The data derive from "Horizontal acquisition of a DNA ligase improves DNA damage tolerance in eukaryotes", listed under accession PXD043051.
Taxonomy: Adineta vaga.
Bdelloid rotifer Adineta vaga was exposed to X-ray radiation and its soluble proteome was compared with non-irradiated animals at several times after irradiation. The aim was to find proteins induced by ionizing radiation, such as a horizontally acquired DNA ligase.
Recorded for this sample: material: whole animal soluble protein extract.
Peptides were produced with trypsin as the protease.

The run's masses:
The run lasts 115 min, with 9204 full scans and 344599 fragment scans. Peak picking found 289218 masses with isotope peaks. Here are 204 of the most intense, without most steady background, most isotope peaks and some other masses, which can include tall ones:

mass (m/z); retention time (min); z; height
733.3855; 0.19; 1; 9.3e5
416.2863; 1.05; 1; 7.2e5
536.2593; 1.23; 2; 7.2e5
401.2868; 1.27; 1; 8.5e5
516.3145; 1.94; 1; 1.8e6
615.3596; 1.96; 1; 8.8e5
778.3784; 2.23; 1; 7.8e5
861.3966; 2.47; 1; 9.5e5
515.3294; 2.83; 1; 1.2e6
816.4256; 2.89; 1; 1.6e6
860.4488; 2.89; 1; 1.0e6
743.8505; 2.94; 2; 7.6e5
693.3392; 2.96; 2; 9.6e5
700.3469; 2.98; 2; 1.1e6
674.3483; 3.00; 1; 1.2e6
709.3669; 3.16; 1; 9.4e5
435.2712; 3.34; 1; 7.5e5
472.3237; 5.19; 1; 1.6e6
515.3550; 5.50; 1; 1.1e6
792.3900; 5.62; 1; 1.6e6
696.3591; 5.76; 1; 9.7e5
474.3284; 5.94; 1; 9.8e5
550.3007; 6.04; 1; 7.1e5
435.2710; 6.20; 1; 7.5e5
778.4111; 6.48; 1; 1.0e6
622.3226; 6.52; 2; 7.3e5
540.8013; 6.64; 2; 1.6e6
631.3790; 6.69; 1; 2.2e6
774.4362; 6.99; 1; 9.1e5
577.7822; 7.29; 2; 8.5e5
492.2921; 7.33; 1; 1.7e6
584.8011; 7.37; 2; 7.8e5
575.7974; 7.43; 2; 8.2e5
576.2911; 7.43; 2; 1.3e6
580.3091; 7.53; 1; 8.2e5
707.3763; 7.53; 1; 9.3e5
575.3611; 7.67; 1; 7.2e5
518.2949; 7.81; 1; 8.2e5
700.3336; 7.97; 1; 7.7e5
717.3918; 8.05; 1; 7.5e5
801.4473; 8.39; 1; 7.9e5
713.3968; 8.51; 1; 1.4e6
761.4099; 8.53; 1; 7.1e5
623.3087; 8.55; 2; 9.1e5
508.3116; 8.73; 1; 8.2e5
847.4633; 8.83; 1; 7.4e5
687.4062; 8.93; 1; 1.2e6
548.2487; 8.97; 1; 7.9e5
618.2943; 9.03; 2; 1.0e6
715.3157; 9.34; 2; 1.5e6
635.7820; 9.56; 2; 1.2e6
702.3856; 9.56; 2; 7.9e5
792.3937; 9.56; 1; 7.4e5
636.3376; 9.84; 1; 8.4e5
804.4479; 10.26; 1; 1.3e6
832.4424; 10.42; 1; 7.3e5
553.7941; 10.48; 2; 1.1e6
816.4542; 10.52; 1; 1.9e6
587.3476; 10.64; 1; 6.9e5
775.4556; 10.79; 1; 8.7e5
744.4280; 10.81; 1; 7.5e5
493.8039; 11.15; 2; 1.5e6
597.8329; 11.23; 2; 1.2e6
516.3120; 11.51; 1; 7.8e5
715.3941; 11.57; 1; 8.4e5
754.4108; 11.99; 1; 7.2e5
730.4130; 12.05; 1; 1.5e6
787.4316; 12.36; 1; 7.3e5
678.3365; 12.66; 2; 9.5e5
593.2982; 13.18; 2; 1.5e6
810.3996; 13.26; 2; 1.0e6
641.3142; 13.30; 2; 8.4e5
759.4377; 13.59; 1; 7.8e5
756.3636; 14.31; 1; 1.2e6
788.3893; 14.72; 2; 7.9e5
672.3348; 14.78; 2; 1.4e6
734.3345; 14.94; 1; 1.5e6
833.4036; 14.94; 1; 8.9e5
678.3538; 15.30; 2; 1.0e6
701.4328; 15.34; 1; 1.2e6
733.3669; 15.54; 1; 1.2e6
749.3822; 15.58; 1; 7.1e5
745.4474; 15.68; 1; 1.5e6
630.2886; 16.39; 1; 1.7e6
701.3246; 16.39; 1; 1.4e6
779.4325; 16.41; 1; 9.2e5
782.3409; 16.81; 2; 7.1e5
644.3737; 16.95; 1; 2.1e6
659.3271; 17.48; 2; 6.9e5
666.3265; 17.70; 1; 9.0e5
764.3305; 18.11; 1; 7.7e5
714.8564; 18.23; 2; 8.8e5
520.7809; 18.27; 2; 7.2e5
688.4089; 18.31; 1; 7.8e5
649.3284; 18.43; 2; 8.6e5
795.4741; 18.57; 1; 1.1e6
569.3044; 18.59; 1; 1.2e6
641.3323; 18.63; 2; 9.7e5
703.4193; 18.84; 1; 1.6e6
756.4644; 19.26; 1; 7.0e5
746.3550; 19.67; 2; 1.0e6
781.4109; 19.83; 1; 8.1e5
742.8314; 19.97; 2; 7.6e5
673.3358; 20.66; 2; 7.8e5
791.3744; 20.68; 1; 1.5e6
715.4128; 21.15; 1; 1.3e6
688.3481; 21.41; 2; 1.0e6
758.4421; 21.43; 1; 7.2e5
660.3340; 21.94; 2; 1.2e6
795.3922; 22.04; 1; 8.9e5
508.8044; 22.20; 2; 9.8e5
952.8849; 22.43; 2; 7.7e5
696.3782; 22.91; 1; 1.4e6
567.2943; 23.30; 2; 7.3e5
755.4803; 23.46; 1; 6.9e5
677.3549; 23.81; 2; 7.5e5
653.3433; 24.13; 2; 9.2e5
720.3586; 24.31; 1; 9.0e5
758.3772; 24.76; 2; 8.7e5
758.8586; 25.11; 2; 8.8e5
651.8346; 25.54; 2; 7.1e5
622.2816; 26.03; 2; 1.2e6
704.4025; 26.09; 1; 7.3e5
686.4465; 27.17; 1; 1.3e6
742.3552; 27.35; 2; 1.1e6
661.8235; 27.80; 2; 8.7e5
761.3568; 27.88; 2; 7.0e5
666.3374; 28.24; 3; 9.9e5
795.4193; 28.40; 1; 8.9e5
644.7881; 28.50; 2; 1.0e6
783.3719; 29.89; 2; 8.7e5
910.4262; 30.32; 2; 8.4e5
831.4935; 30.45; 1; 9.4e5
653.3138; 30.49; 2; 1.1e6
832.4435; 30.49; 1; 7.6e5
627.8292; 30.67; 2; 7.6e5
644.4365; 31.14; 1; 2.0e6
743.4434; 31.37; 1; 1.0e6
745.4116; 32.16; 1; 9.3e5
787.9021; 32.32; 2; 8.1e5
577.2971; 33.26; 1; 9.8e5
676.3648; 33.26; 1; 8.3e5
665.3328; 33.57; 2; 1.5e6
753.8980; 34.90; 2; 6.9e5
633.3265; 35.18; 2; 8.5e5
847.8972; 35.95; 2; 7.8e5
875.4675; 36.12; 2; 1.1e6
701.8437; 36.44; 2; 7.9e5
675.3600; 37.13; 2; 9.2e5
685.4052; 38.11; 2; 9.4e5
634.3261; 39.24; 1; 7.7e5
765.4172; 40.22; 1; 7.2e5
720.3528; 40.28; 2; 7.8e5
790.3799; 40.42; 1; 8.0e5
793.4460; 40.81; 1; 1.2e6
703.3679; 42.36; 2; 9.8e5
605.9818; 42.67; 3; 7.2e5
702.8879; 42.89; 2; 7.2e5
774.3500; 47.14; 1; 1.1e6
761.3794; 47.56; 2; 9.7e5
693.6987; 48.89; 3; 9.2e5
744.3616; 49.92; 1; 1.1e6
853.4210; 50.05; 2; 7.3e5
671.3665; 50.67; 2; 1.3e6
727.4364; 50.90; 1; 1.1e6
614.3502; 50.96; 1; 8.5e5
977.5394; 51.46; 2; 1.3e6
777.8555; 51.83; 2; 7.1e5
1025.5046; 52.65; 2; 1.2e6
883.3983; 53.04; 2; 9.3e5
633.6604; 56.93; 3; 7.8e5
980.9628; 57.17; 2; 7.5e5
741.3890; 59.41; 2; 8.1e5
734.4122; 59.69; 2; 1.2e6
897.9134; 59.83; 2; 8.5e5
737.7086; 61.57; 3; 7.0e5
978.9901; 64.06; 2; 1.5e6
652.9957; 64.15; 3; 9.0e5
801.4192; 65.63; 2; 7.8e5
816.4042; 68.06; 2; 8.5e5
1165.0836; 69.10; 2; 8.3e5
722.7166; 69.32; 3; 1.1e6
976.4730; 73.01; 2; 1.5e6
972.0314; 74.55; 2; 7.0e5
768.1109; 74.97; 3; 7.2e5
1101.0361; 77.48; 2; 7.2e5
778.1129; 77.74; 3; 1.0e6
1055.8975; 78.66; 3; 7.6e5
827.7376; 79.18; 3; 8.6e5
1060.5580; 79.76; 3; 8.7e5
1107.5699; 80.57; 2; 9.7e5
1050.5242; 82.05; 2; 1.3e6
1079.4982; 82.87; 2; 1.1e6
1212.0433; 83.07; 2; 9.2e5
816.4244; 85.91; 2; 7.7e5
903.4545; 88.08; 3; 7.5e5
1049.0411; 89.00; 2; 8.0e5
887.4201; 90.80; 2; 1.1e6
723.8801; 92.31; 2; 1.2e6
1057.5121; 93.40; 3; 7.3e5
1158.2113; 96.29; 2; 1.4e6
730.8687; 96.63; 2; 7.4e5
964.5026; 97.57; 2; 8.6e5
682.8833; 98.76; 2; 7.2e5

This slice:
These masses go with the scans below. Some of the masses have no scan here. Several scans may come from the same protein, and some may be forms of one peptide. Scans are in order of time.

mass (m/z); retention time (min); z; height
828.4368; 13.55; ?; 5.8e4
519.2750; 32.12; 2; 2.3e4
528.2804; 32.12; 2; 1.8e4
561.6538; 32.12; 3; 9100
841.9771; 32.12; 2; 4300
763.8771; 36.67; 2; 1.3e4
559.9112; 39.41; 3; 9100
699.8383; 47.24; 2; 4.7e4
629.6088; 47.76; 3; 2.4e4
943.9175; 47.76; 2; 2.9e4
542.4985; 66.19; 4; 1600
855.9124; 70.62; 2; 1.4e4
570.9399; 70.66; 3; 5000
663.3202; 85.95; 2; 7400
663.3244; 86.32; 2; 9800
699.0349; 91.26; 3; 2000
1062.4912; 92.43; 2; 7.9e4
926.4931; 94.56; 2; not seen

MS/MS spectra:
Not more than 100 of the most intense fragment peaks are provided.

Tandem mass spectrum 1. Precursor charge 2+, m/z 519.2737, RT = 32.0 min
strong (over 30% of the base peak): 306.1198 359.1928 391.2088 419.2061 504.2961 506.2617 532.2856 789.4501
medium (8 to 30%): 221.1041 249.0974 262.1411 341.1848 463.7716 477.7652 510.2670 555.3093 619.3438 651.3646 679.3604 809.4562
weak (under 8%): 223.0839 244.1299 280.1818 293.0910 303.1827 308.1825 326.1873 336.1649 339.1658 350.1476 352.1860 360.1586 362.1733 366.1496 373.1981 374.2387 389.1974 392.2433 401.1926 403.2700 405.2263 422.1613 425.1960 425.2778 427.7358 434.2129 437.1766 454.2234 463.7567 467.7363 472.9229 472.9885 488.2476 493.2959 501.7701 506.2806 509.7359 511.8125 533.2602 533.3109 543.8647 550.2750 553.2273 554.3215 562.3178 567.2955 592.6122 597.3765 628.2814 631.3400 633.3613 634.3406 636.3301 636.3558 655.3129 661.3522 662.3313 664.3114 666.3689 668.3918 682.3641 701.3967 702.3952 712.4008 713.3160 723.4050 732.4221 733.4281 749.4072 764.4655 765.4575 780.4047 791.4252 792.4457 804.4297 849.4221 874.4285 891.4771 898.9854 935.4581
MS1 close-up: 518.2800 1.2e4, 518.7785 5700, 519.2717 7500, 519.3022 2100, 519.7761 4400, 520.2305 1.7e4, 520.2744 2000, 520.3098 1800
Putative peptide: [-17.0265]-QHGLLFPDK
Confidence: firm, 99%
Source protein: type I protein arginine methyltransferase (XAT740_LOCUS51898, A0A816D4V6, Adineta ricciae)
Interpreted peaks:
359.1928	y3
419.2061	b4
391.2088	a4
532.2856	b5
306.1198	b3
789.4501	y7
506.2617	y4
504.2961	a5
249.0974	b2
679.3604	b6
651.3646	a6
619.3438	y5
341.1848	y3-H2O
221.1041	a2
262.1411	y2
510.2670	precursor-H2O^2
661.3522	b6-H2O
244.1299	y2-H2O
488.2476	y4-H2O
463.7567	y8^2
401.1926	b4-H2O
662.3313	b6-NH3
732.4221	y6

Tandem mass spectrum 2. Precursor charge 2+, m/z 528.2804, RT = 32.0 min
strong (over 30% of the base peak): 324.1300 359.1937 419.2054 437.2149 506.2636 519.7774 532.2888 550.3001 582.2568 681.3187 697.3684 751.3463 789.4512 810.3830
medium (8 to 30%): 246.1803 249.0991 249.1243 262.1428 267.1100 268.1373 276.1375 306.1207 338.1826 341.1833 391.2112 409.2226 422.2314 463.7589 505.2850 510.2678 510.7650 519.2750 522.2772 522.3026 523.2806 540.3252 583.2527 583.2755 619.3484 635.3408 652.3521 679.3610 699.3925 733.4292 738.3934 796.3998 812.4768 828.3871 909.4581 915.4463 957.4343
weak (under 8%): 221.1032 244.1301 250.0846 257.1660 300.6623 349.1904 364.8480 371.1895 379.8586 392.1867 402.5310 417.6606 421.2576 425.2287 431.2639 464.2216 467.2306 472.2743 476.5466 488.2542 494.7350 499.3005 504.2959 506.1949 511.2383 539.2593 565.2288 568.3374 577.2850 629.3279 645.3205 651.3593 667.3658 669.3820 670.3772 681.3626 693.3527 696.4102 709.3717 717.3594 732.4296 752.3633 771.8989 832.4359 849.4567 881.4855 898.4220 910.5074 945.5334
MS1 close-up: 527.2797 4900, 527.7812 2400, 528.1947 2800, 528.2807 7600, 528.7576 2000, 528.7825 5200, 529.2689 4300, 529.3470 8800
Relative to scan 1, this peptide measures about 18.01 Da heavier. The peaks in common include scan 1's y2, y3, y4, y5, y6, y7 and y8^2. Shifted by that mass: that scan's b2 to 267.1100, b3 to 324.1300, b4 to 437.2149, b5 to 550.3001, b6 to 697.3684.
Putative peptide: Q[+0.9840]HGLLFPDK
Confidence: firm, 99%
Source protein: type I protein arginine methyltransferase (XAT740_LOCUS51898, A0A816D4V6, Adineta ricciae)
Interpreted peaks:
359.1937	y3
789.4512	y7
550.3001	b5
697.3684	b6
506.2636	y4
324.1300	b3
419.2054	b4-H2O
437.2149	b4
532.2888	b5-H2O
619.3484	y5
463.7589	y8^2
262.1428	y2
267.1100	b2
249.0991	b2-H2O
306.1207	b3-H2O
519.2750	precursor-H2O^2
341.1833	y3-H2O
409.2226	a4
522.3026	a5
909.4581	b8
679.3610	b6-H2O
488.2542	y4-H2O
421.2576	internal-HGLL
732.4296	y6
349.1904	b6^2
244.1301	y2-H2O
250.0846	b2-NH3
431.2639	internal-GLLF

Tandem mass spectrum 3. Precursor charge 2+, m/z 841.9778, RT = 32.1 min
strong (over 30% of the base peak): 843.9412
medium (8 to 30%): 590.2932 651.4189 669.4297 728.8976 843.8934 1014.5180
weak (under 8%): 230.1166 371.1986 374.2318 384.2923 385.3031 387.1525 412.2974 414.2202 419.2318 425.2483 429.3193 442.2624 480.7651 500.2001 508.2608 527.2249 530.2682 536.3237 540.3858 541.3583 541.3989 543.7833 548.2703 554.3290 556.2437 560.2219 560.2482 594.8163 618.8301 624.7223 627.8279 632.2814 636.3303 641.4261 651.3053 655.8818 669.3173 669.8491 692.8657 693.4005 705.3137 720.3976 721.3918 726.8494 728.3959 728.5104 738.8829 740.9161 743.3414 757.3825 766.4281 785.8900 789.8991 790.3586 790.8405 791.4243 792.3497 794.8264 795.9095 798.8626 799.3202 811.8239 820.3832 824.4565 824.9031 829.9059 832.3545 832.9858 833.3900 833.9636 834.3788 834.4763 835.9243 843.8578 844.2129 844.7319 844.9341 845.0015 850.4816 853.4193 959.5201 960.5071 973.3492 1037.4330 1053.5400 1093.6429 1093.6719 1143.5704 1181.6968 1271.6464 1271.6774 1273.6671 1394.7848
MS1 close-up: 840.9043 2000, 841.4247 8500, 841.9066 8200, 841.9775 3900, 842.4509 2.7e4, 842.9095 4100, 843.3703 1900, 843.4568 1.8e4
Putative peptide: KVAIKEPLVDSVDNR
Confidence: firm, 98%
Source protein: type I protein arginine methyltransferase (XAT740_LOCUS51898, A0A816D4V6, Adineta ricciae)
Interpreted peaks:
669.4297	b6
1014.5180	y9
651.4189	b6-H2O
590.2932	y5
728.8976	y13^2 13C
412.2974	b4
1143.5704	y10
728.3959	y13^2
540.3858	b5
1394.7848	b13
1271.6464	y11
692.8657	y12^2
705.3137	y6
627.8279	y11-NH3^2
832.9858	precursor-H2O^2
636.3303	y11^2
1093.6719	b10
442.2624	internal-AIKE

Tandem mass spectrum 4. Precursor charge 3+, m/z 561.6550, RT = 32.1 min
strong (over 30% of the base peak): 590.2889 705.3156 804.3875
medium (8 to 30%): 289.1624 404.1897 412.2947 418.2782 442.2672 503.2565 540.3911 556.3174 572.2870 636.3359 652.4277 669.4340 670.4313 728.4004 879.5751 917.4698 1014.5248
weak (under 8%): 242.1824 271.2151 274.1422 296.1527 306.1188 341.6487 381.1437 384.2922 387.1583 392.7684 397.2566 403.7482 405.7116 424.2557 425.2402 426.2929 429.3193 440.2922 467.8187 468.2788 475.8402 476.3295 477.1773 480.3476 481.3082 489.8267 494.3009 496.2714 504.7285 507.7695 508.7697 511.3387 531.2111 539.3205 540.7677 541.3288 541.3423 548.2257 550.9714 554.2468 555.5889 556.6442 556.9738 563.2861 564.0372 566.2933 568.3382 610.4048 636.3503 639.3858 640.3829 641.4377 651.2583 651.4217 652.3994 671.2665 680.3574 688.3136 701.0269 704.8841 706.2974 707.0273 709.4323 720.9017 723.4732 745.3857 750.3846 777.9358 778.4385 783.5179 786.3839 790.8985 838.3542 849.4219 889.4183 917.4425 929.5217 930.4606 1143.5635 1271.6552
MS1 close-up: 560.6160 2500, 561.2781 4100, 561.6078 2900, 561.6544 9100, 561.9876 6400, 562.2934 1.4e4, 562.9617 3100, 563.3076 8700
Same neutral mass as scan 3, at another charge and at about the same time. Recurring here: scan 3's b6, y5, y6, y9, y10, y11, y11^2 and y13^2.
Putative peptide: KVAIKEPLVDSVDNR
Confidence: firm, 99%
Source protein: type I protein arginine methyltransferase (XAT740_LOCUS51898, A0A816D4V6, Adineta ricciae)
Interpreted peaks:
705.3156	y6
804.3875	y7
590.2889	y5
1014.5248	y9
289.1624	y2
917.4698	y8
728.4004	y13^2
404.1897	y3
503.2565	y4
669.4340	b6
412.2947	b4
442.2672	internal-AIKE
879.5751	b8
636.3359	y11^2
540.3911	b5
572.2870	y10^2
387.1583	y3-NH3
786.3839	y7-H2O
651.4217	b6-H2O
1143.5635	y10
425.2402	internal-PLVD
563.2861	y10-H2O^2
778.4385	y14^2 13C
440.2922	b8^2
641.4377	a6
271.2151	a3
489.8267	b9^2
507.7695	y9^2
640.3829	b12^2
1271.6552	y11
481.3082	b9-NH3^2
777.9358	y14^2
652.3994	b6-NH3

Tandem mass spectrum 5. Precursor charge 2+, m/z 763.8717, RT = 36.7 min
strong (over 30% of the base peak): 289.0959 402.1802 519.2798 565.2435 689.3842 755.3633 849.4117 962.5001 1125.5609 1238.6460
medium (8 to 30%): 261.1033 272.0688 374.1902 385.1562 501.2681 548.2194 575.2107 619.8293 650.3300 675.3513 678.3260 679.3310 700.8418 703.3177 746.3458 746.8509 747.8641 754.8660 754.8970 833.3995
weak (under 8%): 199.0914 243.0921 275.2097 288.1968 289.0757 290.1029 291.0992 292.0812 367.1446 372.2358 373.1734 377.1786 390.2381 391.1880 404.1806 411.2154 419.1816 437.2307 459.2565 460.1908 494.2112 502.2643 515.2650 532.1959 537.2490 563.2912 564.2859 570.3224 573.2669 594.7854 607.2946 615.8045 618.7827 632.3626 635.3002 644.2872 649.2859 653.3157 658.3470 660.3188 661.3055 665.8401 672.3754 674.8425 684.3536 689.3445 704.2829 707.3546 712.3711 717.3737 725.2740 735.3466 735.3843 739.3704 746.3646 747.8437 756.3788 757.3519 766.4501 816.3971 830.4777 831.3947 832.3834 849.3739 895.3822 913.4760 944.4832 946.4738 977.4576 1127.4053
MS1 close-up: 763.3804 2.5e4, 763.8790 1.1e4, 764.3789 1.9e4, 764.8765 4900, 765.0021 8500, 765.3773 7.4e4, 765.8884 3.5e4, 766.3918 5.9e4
Putative peptide: C[+57.0215]QIYIC[+57.0215]GIEDKK
Confidence: tentative, 50%
Close rivals: C[+57.0215]QLYIC[+57.0215]GIEDKK, tentative, 50%
These differ only by I and L, which have the same mass.
Source protein: type I protein arginine methyltransferase (XAT740_LOCUS51898, A0A816D4V6, Adineta ricciae)
Interpreted peaks for the first candidate:
849.4117	y7
1125.5609	y9
402.1802	b3
962.5001	y8
689.3842	y6
289.0959	b2
1238.6460	y10
565.2435	b4
519.2798	y4
755.3633	precursor-NH3^2
385.1562	b3-NH3
548.2194	b4-NH3
501.2681	y4-H2O
678.3260	b5
374.1902	a3
754.8660	precursor-H2O^2
272.0688	b2-NH3
675.3513	y11-NH3^2
619.8293	y10^2
261.1033	a2
650.3300	a5
390.2381	y3
537.2490	a4
661.3055	b5-NH3
831.3947	y7-H2O
944.4832	y8-H2O
275.2097	y2
832.3834	y7-NH3
494.2112	internal-YIC[+57.0215]G
563.2912	y9^2
674.8425	y11-H2O^2
632.3626	y5
373.1734	internal-EDK
895.3822	b7
660.3188	b5-H2O

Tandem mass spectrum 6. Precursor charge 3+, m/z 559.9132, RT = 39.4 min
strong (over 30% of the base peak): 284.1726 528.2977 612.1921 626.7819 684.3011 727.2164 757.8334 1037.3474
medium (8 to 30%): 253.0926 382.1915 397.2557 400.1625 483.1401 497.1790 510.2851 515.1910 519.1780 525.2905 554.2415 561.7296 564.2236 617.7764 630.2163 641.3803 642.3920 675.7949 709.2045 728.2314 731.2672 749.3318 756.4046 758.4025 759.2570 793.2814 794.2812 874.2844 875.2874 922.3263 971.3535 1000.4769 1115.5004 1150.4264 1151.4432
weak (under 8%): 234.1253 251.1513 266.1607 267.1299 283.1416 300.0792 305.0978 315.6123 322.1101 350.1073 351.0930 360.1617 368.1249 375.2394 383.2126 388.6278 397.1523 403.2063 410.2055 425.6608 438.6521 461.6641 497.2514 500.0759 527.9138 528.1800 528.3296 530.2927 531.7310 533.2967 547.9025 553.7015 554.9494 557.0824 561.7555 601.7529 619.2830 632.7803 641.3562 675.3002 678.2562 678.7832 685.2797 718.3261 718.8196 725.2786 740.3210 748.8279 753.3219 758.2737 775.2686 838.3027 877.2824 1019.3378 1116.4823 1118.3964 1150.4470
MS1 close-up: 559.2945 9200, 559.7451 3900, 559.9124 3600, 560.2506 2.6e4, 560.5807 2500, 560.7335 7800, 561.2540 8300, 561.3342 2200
Putative peptide: YFDHDDEDIMLHK
Confidence: firm, 99%
Source protein: a variant or close relative of type I protein arginine methyltransferase (XAT740_LOCUS51898, A0A816D4V6, Adineta ricciae)
Interpreted peaks:
528.2977	y4
757.8334	y12^2
1037.3474	b8
684.3011	y11^2
284.1726	y2
626.7819	y10^2
641.3803	y5
756.4046	y6
382.1915	internal-MLH
1115.5004	y9
253.0926	internal-DH
554.2415	precursor-NH3^3
793.2814	b6
675.7949	y11-NH3^2
397.2557	y3
749.3318	y12-NH3^2
519.1780	b8^2
515.1910	internal-FDHD
400.1625	internal-FDH
922.3263	b7
510.2851	y4-H2O
617.7764	y10-H2O^2
1000.4769	y8
1150.4264	b9
266.1607	y2-H2O
675.3002	y11-H2O^2
748.8279	y12-H2O^2
251.1513	internal-LH
283.1416	a2
360.1617	internal-DIM
1019.3378	b8-H2O
461.6641	b7^2
775.2686	b6-H2O
678.2562	b5

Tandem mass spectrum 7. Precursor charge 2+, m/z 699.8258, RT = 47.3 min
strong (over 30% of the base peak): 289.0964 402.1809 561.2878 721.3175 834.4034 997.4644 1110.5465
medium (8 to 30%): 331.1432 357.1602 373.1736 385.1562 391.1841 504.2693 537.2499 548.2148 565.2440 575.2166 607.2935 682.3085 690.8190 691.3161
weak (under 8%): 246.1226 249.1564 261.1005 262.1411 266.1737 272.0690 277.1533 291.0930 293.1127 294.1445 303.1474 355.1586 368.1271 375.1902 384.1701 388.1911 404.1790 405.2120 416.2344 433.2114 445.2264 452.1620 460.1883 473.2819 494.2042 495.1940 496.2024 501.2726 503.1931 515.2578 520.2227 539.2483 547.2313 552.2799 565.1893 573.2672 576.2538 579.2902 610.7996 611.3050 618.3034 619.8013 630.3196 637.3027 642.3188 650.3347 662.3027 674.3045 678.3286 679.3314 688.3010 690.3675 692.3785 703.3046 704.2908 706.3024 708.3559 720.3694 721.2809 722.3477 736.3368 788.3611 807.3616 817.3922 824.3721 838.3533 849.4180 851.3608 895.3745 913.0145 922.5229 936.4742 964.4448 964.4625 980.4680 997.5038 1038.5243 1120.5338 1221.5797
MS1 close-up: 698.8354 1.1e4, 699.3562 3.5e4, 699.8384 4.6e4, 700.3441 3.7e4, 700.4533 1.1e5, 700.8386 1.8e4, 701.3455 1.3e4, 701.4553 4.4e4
Putative peptide: C[+57.0215]QIYIC[+57.0215]GIEDK
Confidence: tentative, 50%
Close rivals: C[+57.0215]QLYIC[+57.0215]GIEDK, tentative, 50%
These differ only by I and L, which have the same mass.
Source protein: type I protein arginine methyltransferase (XAT740_LOCUS51898, A0A816D4V6, Adineta ricciae)
Interpreted peaks for the first candidate:
721.3175	y6
997.4644	y8
834.4034	y7
1110.5465	y9
289.0964	b2
402.1809	b3
561.2878	y5
691.3161	precursor-NH3^2
565.2440	b4
391.1841	y3
690.8190	precursor-H2O^2
373.1736	y3-H2O
385.1562	b3-NH3
504.2693	y4
548.2148	b4-NH3
331.1432	internal-IC[+57.0215]G
537.2499	a4
611.3050	y10-H2O^2 13C
262.1411	y2
610.7996	y10-H2O^2
384.1701	b3-H2O
547.2313	b4-H2O
650.3347	a5
704.2908	y6-NH3
494.2042	internal-YIC[+57.0215]G
272.0690	b2-NH3
678.3286	b5
1221.5797	y10-NH3
460.1883	internal-C[+57.0215]GIE
838.3533	b6
261.1005	a2
703.3046	y6-H2O
405.2120	internal-QIY
277.1533	internal-IY
895.3745	b7

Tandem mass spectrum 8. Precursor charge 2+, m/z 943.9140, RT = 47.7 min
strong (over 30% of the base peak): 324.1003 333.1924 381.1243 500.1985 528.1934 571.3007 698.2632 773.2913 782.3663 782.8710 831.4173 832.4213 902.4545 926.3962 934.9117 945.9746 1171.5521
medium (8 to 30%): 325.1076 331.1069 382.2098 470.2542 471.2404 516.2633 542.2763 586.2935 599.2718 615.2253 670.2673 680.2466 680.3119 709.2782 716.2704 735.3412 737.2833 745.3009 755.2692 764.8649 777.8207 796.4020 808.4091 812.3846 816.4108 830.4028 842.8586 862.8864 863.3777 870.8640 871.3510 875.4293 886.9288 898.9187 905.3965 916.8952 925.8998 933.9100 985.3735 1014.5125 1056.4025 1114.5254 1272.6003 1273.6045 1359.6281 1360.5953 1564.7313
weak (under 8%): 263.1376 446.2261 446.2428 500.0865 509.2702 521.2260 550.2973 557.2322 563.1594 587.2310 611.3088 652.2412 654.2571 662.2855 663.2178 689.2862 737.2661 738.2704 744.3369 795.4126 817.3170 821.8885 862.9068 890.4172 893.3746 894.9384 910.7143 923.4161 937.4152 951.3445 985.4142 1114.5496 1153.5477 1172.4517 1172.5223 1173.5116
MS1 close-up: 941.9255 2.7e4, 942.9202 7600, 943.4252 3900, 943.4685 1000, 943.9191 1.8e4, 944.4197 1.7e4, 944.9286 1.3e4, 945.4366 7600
Putative peptide: YC[+57.0215]GFSTGPDAPYTHWK
Confidence: firm, 99%
Source protein: type I protein arginine methyltransferase (XAT740_LOCUS51898, A0A816D4V6, Adineta ricciae)
Interpreted peaks:
831.4173	y6
902.4545	y7
381.1243	b3
1171.5521	y10
773.2913	b7
500.1985	a4
528.1934	b4
324.1003	b2
698.2632	b6-H2O
934.9117	precursor-H2O^2
782.3663	y14^2
333.1924	y2
571.3007	y4
470.2542	y3
1114.5254	y9
1273.6045	y11 13C
1272.6003	y11
1359.6281	y12
615.2253	b5
716.2704	b6
985.3735	b9
745.3009	a7
1056.4025	b10
777.8207	b14^2
680.3119	y12^2
870.8640	b15^2
587.2310	a5
1153.5477	y10-H2O

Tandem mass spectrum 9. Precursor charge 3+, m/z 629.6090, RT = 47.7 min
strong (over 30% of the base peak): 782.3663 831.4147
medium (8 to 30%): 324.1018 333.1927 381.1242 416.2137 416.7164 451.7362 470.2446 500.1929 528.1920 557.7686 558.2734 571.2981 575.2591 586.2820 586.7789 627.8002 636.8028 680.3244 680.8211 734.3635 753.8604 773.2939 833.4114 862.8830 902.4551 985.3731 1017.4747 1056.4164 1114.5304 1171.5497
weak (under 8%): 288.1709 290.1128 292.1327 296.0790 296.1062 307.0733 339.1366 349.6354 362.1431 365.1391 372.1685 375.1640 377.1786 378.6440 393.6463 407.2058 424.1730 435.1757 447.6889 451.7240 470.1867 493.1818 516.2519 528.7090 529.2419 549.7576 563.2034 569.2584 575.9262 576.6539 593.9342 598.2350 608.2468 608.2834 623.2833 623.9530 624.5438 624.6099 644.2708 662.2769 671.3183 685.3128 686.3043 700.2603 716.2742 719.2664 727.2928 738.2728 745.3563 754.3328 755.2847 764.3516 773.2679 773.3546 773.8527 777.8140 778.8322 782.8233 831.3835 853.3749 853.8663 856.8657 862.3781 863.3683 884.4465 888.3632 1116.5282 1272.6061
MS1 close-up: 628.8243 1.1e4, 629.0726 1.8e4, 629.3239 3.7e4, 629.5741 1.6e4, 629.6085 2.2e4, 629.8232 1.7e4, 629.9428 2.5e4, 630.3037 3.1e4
Same neutral mass as scan 8, in a different charge state and at about the same time. Shared peaks include that scan's y4, y6, y7, y9, y10, y11, y12^2 and y14^2.
Putative peptide: YC[+57.0215]GFSTGPDAPYTHWK
Confidence: firm, 99%
Source protein: type I protein arginine methyltransferase (XAT740_LOCUS51898, A0A816D4V6, Adineta ricciae)
Interpreted peaks:
831.4147	y6
782.3663	y14^2
558.2734	y9^2 13C
985.3731	b9
636.8028	y11^2
575.2591	y15^3
557.7686	y9^2
734.3635	y5
773.2939	b7
753.8604	y13^2
680.3244	y12^2
902.4551	y7
571.2981	y4
586.2820	y10^2
416.7164	y6^2 13C
416.2137	y6^2
528.1920	b4
1171.5497	y10
381.1242	b3
1114.5304	y9
324.1018	b2
333.1927	y2
470.2446	y3
1017.4747	y8
627.8002	y11-H2O^2
1056.4164	b10
685.3128	internal-PYTHW
853.3749	y15-H2O^2
671.3183	y12-H2O^2
773.8527	y14-NH3^2
862.3781	y15^2
755.2847	b7-H2O
773.3546	y14-H2O^2
884.4465	y7-H2O
716.2742	b6
1272.6061	y11
407.2058	y6-H2O^2
853.8663	y15-NH3^2
777.8140	b14^2
451.7240	y7^2
296.1062	a2

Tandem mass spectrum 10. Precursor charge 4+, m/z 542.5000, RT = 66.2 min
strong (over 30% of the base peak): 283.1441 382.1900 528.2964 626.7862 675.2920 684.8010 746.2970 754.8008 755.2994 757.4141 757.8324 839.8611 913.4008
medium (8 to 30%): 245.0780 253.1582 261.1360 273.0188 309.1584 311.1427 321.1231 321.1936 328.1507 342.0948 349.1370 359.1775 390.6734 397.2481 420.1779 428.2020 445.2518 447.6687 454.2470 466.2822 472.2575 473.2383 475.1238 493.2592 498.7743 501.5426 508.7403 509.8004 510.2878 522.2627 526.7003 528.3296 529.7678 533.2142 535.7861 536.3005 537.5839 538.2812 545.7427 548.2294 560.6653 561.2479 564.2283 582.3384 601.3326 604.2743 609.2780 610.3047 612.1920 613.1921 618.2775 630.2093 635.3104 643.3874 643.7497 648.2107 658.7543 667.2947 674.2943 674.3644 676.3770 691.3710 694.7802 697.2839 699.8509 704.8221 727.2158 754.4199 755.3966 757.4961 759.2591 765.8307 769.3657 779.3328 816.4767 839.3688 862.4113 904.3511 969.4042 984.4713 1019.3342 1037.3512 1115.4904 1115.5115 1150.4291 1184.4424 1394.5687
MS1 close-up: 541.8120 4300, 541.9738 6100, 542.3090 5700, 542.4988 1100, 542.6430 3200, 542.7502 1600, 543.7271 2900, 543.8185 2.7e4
Compared with scan 6, this peptide measures about 489.25 Da heavier. Shared peaks include scan 6's y4, y9, y10^2 and y12^2.
Putative peptide: QTLFYFDHDDEDIMLHK
Confidence: firm, 99%
Source protein: a variant or close relative of type I protein arginine methyltransferase (XAT740_LOCUS51898, A0A816D4V6, Adineta ricciae)
Interpreted peaks:
528.2964	y4
757.8324	y12^2
755.2994	b12-NH3^2
626.7862	y10^2
754.8008	b12-H2O^2
675.2920	y11-H2O^2
382.1900	internal-MLH
321.1936	y5^2
635.3104	b5-H2O
510.2878	y4-H2O
697.2839	b11-H2O^2
839.3688	y13^2
472.2575	b4-H2O
1394.5687	b11-NH3
1115.5115	y9
618.2775	y10-NH3^2
674.2943	b16^3
473.2383	b4-NH3

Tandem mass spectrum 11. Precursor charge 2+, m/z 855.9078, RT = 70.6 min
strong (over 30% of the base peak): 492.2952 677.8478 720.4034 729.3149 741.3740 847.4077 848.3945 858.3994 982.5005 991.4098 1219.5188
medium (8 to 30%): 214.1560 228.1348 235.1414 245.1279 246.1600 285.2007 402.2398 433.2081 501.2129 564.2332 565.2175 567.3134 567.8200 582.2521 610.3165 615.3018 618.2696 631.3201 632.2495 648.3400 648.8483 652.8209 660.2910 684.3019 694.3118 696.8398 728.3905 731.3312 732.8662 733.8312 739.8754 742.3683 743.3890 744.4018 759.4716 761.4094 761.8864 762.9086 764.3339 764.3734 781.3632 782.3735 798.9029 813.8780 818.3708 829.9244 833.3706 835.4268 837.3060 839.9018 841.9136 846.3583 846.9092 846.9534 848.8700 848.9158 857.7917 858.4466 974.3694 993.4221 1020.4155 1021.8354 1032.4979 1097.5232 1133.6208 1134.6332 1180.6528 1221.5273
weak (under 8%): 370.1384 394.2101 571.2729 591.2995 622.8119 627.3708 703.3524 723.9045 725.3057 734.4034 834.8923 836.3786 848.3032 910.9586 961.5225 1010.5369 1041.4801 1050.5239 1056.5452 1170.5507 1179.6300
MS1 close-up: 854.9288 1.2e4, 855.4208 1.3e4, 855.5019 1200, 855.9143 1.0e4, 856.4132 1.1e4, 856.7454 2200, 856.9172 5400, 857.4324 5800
Putative peptide: NDRDLDFDIDFVAR
Confidence: firm, 99%
Source protein: type I protein arginine methyltransferase (XAT740_LOCUS51898, A0A816D4V6, Adineta ricciae)
Interpreted peaks:
492.2952	y4
720.4034	y6
741.3740	y12^2
729.3149	b6
982.5005	y8
1219.5188	b10
991.4098	b8
835.4268	y7
501.2129	b4
246.1600	y2
732.8662	y12-NH3^2
433.2081	internal-DFVA
974.3694	b8-NH3
1097.5232	y9
846.9092	precursor-H2O^2

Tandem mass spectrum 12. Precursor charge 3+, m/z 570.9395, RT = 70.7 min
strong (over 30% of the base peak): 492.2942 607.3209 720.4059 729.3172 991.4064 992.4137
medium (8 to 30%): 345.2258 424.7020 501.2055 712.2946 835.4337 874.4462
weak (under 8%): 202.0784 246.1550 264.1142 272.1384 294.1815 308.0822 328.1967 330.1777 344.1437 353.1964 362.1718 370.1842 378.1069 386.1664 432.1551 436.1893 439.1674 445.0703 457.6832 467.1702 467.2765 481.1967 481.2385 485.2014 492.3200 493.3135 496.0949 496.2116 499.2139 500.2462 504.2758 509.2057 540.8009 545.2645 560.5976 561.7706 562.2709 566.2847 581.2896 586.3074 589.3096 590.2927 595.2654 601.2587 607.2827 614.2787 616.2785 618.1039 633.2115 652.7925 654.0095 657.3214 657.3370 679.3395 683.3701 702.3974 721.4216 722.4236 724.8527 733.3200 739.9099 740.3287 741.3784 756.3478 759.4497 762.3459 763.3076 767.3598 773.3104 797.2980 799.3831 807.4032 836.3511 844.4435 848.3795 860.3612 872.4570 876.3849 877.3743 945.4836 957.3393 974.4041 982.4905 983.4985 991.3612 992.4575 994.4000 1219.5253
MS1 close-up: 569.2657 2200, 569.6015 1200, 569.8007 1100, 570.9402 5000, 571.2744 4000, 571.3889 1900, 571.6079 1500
Same neutral mass as scan 11, in a different charge state and at about the same time. Recurring here: scan 11's b8, b10, y2, y4, y6, y7, y8 and y12^2.
Putative peptide: NDRDLDFDIDFVAR
Confidence: firm, 99%
Source protein: type I protein arginine methyltransferase (XAT740_LOCUS51898, A0A816D4V6, Adineta ricciae)
Interpreted peaks:
607.3209	y5
729.3172	b6
992.4137	b8 13C
492.2942	y4
991.4064	b8
720.4059	y6
835.4337	y7
501.2055	b4
712.2946	b6-NH3
345.2258	y3
589.3096	y5-H2O
344.1437	internal-DLD
362.1718	internal-DFV
1219.5253	b10
500.2462	internal-DRDL
328.1967	y3-NH3
496.2116	b8^2
246.1550	y2
590.2927	y5-NH3
601.2587	b10-H2O^2
702.3974	y6-H2O
876.3849	b7
741.3784	y12^2
982.4905	y8

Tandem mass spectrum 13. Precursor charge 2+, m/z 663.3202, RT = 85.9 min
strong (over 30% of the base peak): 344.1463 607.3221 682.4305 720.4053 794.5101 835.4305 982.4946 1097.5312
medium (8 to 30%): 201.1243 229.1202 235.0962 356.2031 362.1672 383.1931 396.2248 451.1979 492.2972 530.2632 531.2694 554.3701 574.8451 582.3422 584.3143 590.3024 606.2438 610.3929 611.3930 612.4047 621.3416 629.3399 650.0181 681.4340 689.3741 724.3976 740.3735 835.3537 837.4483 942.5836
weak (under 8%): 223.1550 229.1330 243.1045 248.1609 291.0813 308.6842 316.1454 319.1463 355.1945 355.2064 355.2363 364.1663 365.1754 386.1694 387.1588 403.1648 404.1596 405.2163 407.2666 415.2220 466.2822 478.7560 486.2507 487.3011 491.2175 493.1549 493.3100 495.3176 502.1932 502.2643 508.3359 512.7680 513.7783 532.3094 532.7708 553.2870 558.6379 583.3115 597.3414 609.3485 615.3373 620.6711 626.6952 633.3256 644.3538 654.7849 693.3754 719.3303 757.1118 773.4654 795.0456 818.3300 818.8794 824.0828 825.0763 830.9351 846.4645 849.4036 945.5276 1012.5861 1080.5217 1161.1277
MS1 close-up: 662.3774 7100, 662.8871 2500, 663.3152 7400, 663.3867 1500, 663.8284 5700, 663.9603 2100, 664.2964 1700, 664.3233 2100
Compared with scan 12, this peptide measures about 385.17 Da lighter. The peaks in common include scan 12's y4, y5, y6, y7 and y8. Moved by the same mass: scan 12's b6 to 344.1463 (b3 here), b7 to 491.2175 (b4 here), b8 to 606.2438 (b5 here).
Putative peptide: DLDFDIDFVAR
Confidence: firm, 99%
Source protein: type I protein arginine methyltransferase (XAT740_LOCUS51898, A0A816D4V6, Adineta ricciae)
Interpreted peaks:
835.4305	y7
607.3221	y5
720.4053	y6
982.4946	y8
344.1463	b3
1097.5312	y9
201.1243	a2
590.3024	y5-NH3
229.1202	b2
492.2972	y4
606.2438	b5
316.1454	a3
229.1330	y2-NH3
491.2175	b4
719.3303	b6

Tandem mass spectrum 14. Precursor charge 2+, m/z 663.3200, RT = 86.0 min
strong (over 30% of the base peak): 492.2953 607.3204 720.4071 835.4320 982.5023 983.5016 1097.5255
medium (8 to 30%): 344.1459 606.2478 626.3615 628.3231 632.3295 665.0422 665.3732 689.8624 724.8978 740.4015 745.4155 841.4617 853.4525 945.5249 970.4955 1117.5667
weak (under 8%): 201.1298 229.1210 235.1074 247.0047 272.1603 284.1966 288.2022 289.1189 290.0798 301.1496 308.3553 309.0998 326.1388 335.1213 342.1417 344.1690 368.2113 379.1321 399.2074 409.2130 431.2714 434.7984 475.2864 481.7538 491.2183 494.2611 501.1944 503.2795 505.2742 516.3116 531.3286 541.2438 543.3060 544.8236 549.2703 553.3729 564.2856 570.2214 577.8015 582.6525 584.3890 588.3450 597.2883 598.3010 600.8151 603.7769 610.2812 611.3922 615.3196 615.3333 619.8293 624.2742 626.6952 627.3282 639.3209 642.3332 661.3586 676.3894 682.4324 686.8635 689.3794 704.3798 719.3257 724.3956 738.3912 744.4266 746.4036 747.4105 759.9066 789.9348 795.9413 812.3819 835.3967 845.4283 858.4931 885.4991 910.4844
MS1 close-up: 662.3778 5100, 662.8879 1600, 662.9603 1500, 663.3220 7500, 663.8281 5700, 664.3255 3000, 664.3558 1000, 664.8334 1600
The same precursor as scan 13 and at about the same time. Shared peaks include that scan's b5, b6, y4, y5, y6, y7, y8 and y9.
Putative peptide: DLDFDIDFVAR
Confidence: firm, 99%
Source protein: type I protein arginine methyltransferase (XAT740_LOCUS51898, A0A816D4V6, Adineta ricciae)
Interpreted peaks:
835.4320	y7
720.4071	y6
1097.5255	y9
607.3204	y5
492.2953	y4
983.5016	y8 13C
982.5023	y8
344.1459	b3
606.2478	b5
491.2183	b4
719.3257	b6
326.1388	b3-H2O
229.1210	b2
597.2883	y10-NH3^2
409.2130	y7-H2O^2
549.2703	y9^2

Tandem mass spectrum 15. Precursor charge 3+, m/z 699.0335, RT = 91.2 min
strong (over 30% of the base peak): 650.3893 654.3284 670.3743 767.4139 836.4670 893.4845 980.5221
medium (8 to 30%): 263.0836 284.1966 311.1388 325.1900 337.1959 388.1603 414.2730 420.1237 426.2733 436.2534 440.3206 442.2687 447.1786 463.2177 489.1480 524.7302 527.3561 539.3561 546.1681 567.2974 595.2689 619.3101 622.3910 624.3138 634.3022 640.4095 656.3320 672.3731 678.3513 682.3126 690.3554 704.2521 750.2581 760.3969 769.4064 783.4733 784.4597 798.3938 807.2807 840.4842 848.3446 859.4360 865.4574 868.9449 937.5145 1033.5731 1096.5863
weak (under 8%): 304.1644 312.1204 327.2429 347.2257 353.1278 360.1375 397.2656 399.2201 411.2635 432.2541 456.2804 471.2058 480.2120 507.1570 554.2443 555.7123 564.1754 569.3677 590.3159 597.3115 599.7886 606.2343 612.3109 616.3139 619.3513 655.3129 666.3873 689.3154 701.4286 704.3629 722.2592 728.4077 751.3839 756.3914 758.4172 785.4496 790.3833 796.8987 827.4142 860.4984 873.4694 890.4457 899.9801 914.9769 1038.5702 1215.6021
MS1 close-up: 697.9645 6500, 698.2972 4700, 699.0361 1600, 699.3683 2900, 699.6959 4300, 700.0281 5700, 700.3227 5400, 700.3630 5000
Putative peptide: DKVVLDLGC[+57.0215]GTGILSMFAAK
Confidence: firm, 99%
Source protein: type I protein arginine methyltransferase (XAT740_LOCUS51898, A0A816D4V6, Adineta ricciae)
Interpreted peaks:
767.4139	y7
654.3284	y6
670.3743	b6
937.5145	y9
656.3320	b13-NH3^2
567.2974	y5
325.1900	b3-H2O
783.4733	b7
436.2534	y4
442.2687	b4
284.1966	internal-GIL
619.3101	y12-H2O^2
840.4842	b8
440.3206	internal-KVVL
414.2730	a4
1215.6021	b12
1038.5702	y10
599.7886	b12-NH3^2
704.3629	y14-H2O^2
756.3914	b15-NH3^2
827.4142	y16^2

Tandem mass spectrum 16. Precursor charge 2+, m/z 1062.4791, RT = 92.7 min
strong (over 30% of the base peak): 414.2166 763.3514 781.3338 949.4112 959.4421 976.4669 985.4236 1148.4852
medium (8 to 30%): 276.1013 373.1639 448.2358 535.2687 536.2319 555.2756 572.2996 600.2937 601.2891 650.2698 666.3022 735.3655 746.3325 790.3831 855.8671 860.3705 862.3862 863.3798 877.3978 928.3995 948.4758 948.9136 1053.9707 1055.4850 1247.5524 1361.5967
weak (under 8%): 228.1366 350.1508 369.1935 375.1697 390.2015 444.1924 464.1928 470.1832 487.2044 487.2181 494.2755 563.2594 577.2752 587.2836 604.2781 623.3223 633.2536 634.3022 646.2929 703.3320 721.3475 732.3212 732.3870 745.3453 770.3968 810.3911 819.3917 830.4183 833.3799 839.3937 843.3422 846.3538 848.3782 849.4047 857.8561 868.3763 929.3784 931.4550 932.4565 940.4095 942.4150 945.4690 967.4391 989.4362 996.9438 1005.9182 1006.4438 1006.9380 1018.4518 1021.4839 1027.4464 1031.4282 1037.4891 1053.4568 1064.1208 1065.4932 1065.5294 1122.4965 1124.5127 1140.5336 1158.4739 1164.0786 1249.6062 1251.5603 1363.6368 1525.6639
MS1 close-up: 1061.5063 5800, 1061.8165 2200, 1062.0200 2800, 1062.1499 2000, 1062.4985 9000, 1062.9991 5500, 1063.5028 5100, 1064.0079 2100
Putative peptide: INWWYNVYGFDMSC[+57.0215]IR
Confidence: firm, 99%
Source protein: type I protein arginine methyltransferase (XAT740_LOCUS51898, A0A816D4V6, Adineta ricciae)
Interpreted peaks:
985.4236	y8
1148.4852	y9
414.2166	b3
976.4669	b7
781.3338	y6
763.3514	b5
959.4421	b7-NH3
666.3022	y5
600.2937	b4
928.3995	y7
1247.5524	y10
1053.9707	precursor-NH3^2
650.2698	internal-NWWY
1361.5967	y11
535.2687	y4
572.2996	a4
877.3978	b6
948.4758	a7
860.3705	b6-NH3
735.3655	a5
948.9136	y14^2
448.2358	y3
536.2319	internal-WWY
855.8671	y13^2
373.1639	internal-WW
746.3325	b5-NH3
563.2594	internal-WYNV
940.4095	y14-NH3^2
228.1366	b2
849.4047	a6
464.1928	internal-WYN
350.1508	internal-WY
745.3453	b5-H2O
1122.4965	b8-NH3

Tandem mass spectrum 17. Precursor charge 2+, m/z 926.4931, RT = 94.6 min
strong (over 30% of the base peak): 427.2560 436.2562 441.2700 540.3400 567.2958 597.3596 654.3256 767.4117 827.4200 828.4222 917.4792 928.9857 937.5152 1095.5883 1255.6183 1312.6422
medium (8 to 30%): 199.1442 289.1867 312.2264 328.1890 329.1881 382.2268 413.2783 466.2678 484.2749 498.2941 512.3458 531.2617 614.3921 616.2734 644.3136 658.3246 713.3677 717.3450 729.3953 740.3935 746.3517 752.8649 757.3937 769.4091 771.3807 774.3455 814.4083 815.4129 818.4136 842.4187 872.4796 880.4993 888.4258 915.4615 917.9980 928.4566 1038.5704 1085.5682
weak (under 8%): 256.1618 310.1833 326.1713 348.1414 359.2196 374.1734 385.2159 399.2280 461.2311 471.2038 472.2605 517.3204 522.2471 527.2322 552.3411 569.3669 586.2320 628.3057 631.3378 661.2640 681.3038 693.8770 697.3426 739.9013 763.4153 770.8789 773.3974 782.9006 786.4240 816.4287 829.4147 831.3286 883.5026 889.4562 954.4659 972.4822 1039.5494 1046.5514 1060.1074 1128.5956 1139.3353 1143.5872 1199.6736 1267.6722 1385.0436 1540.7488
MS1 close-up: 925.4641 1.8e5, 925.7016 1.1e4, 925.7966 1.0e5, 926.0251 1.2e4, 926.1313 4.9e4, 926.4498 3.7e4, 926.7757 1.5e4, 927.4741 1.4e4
Against scan 15, this peptide measures about 243.11 Da lighter. Recurring here: scan 15's y4, y5, y6, y7, y9, y10 and y16^2. Shifted by that mass: that scan's b6 to 427.2560 (b4 here), b12 to 972.4822 (b10 here).
Putative peptide: VVLDLGC[+57.0215]GTGILSMFAAK
Confidence: firm, 99%
Source protein: type I protein arginine methyltransferase (XAT740_LOCUS51898, A0A816D4V6, Adineta ricciae)
Interpreted peaks:
654.3256	y6
937.5152	y9
427.2560	b4
1312.6422	y13
767.4117	y7
540.3400	b5
1095.5883	y11
827.4200	y16^2
436.2562	y4
1255.6183	y12
917.4792	precursor-H2O^2
441.2700	internal-VLDL
597.3596	b6
567.2958	y5
915.4615	b9
757.3937	b7
713.3677	y14^2
818.4136	y16-H2O^2
1085.5682	b11
729.3953	a7
512.3458	a5
328.1890	internal-VLD
880.4993	y8
1038.5704	y10
312.2264	b3
289.1867	y3
814.4083	b8
199.1442	b2
628.3057	y12^2
1540.7488	y15
972.4822	b10
569.3669	a6
770.8789	y15^2
954.4659	b10-H2O
1267.6722	b13-H2O

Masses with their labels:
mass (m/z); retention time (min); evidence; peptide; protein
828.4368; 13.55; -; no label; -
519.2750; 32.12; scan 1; [-17.0265]-QHGLLFPDK; type I protein arginine methyltransferase (A0A816D4V6)
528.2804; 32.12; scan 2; Q[+0.9840]HGLLFPDK; type I protein arginine methyltransferase (A0A816D4V6)
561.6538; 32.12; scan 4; KVAIKEPLVDSVDNR; type I protein arginine methyltransferase (A0A816D4V6)
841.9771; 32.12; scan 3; KVAIKEPLVDSVDNR; type I protein arginine methyltransferase (A0A816D4V6)
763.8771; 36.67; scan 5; C[+57.0215]QIYIC[+57.0215]GIEDKK (I or L uncertain); type I protein arginine methyltransferase (A0A816D4V6)
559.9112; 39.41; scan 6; YFDHDDEDIMLHK; a variant or close relative of type I protein arginine methyltransferase (A0A816D4V6)
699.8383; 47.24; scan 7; C[+57.0215]QIYIC[+57.0215]GIEDK (I or L uncertain); type I protein arginine methyltransferase (A0A816D4V6)
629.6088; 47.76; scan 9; YC[+57.0215]GFSTGPDAPYTHWK; type I protein arginine methyltransferase (A0A816D4V6)
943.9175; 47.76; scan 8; YC[+57.0215]GFSTGPDAPYTHWK; type I protein arginine methyltransferase (A0A816D4V6)
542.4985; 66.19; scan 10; QTLFYFDHDDEDIMLHK; a variant or close relative of type I protein arginine methyltransferase (A0A816D4V6)
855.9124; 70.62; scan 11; NDRDLDFDIDFVAR; type I protein arginine methyltransferase (A0A816D4V6)
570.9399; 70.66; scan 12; NDRDLDFDIDFVAR; type I protein arginine methyltransferase (A0A816D4V6)
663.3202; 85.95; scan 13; DLDFDIDFVAR; type I protein arginine methyltransferase (A0A816D4V6)
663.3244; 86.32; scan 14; DLDFDIDFVAR; type I protein arginine methyltransferase (A0A816D4V6)
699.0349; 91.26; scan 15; DKVVLDLGC[+57.0215]GTGILSMFAAK; type I protein arginine methyltransferase (A0A816D4V6)
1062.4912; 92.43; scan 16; INWWYNVYGFDMSC[+57.0215]IR; type I protein arginine methyltransferase (A0A816D4V6)
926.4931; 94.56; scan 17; VVLDLGC[+57.0215]GTGILSMFAAK; type I protein arginine methyltransferase (A0A816D4V6)

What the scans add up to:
- Scans 1, 2, 3, 4, 5, 6, 7, 8, 9, 10, 11, 12, 13, 14, 15, 16 and 17: 12 peptides of type I protein arginine methyltransferase (XAT740_LOCUS51898, A0A816D4V6, Adineta ricciae) or of its close relatives.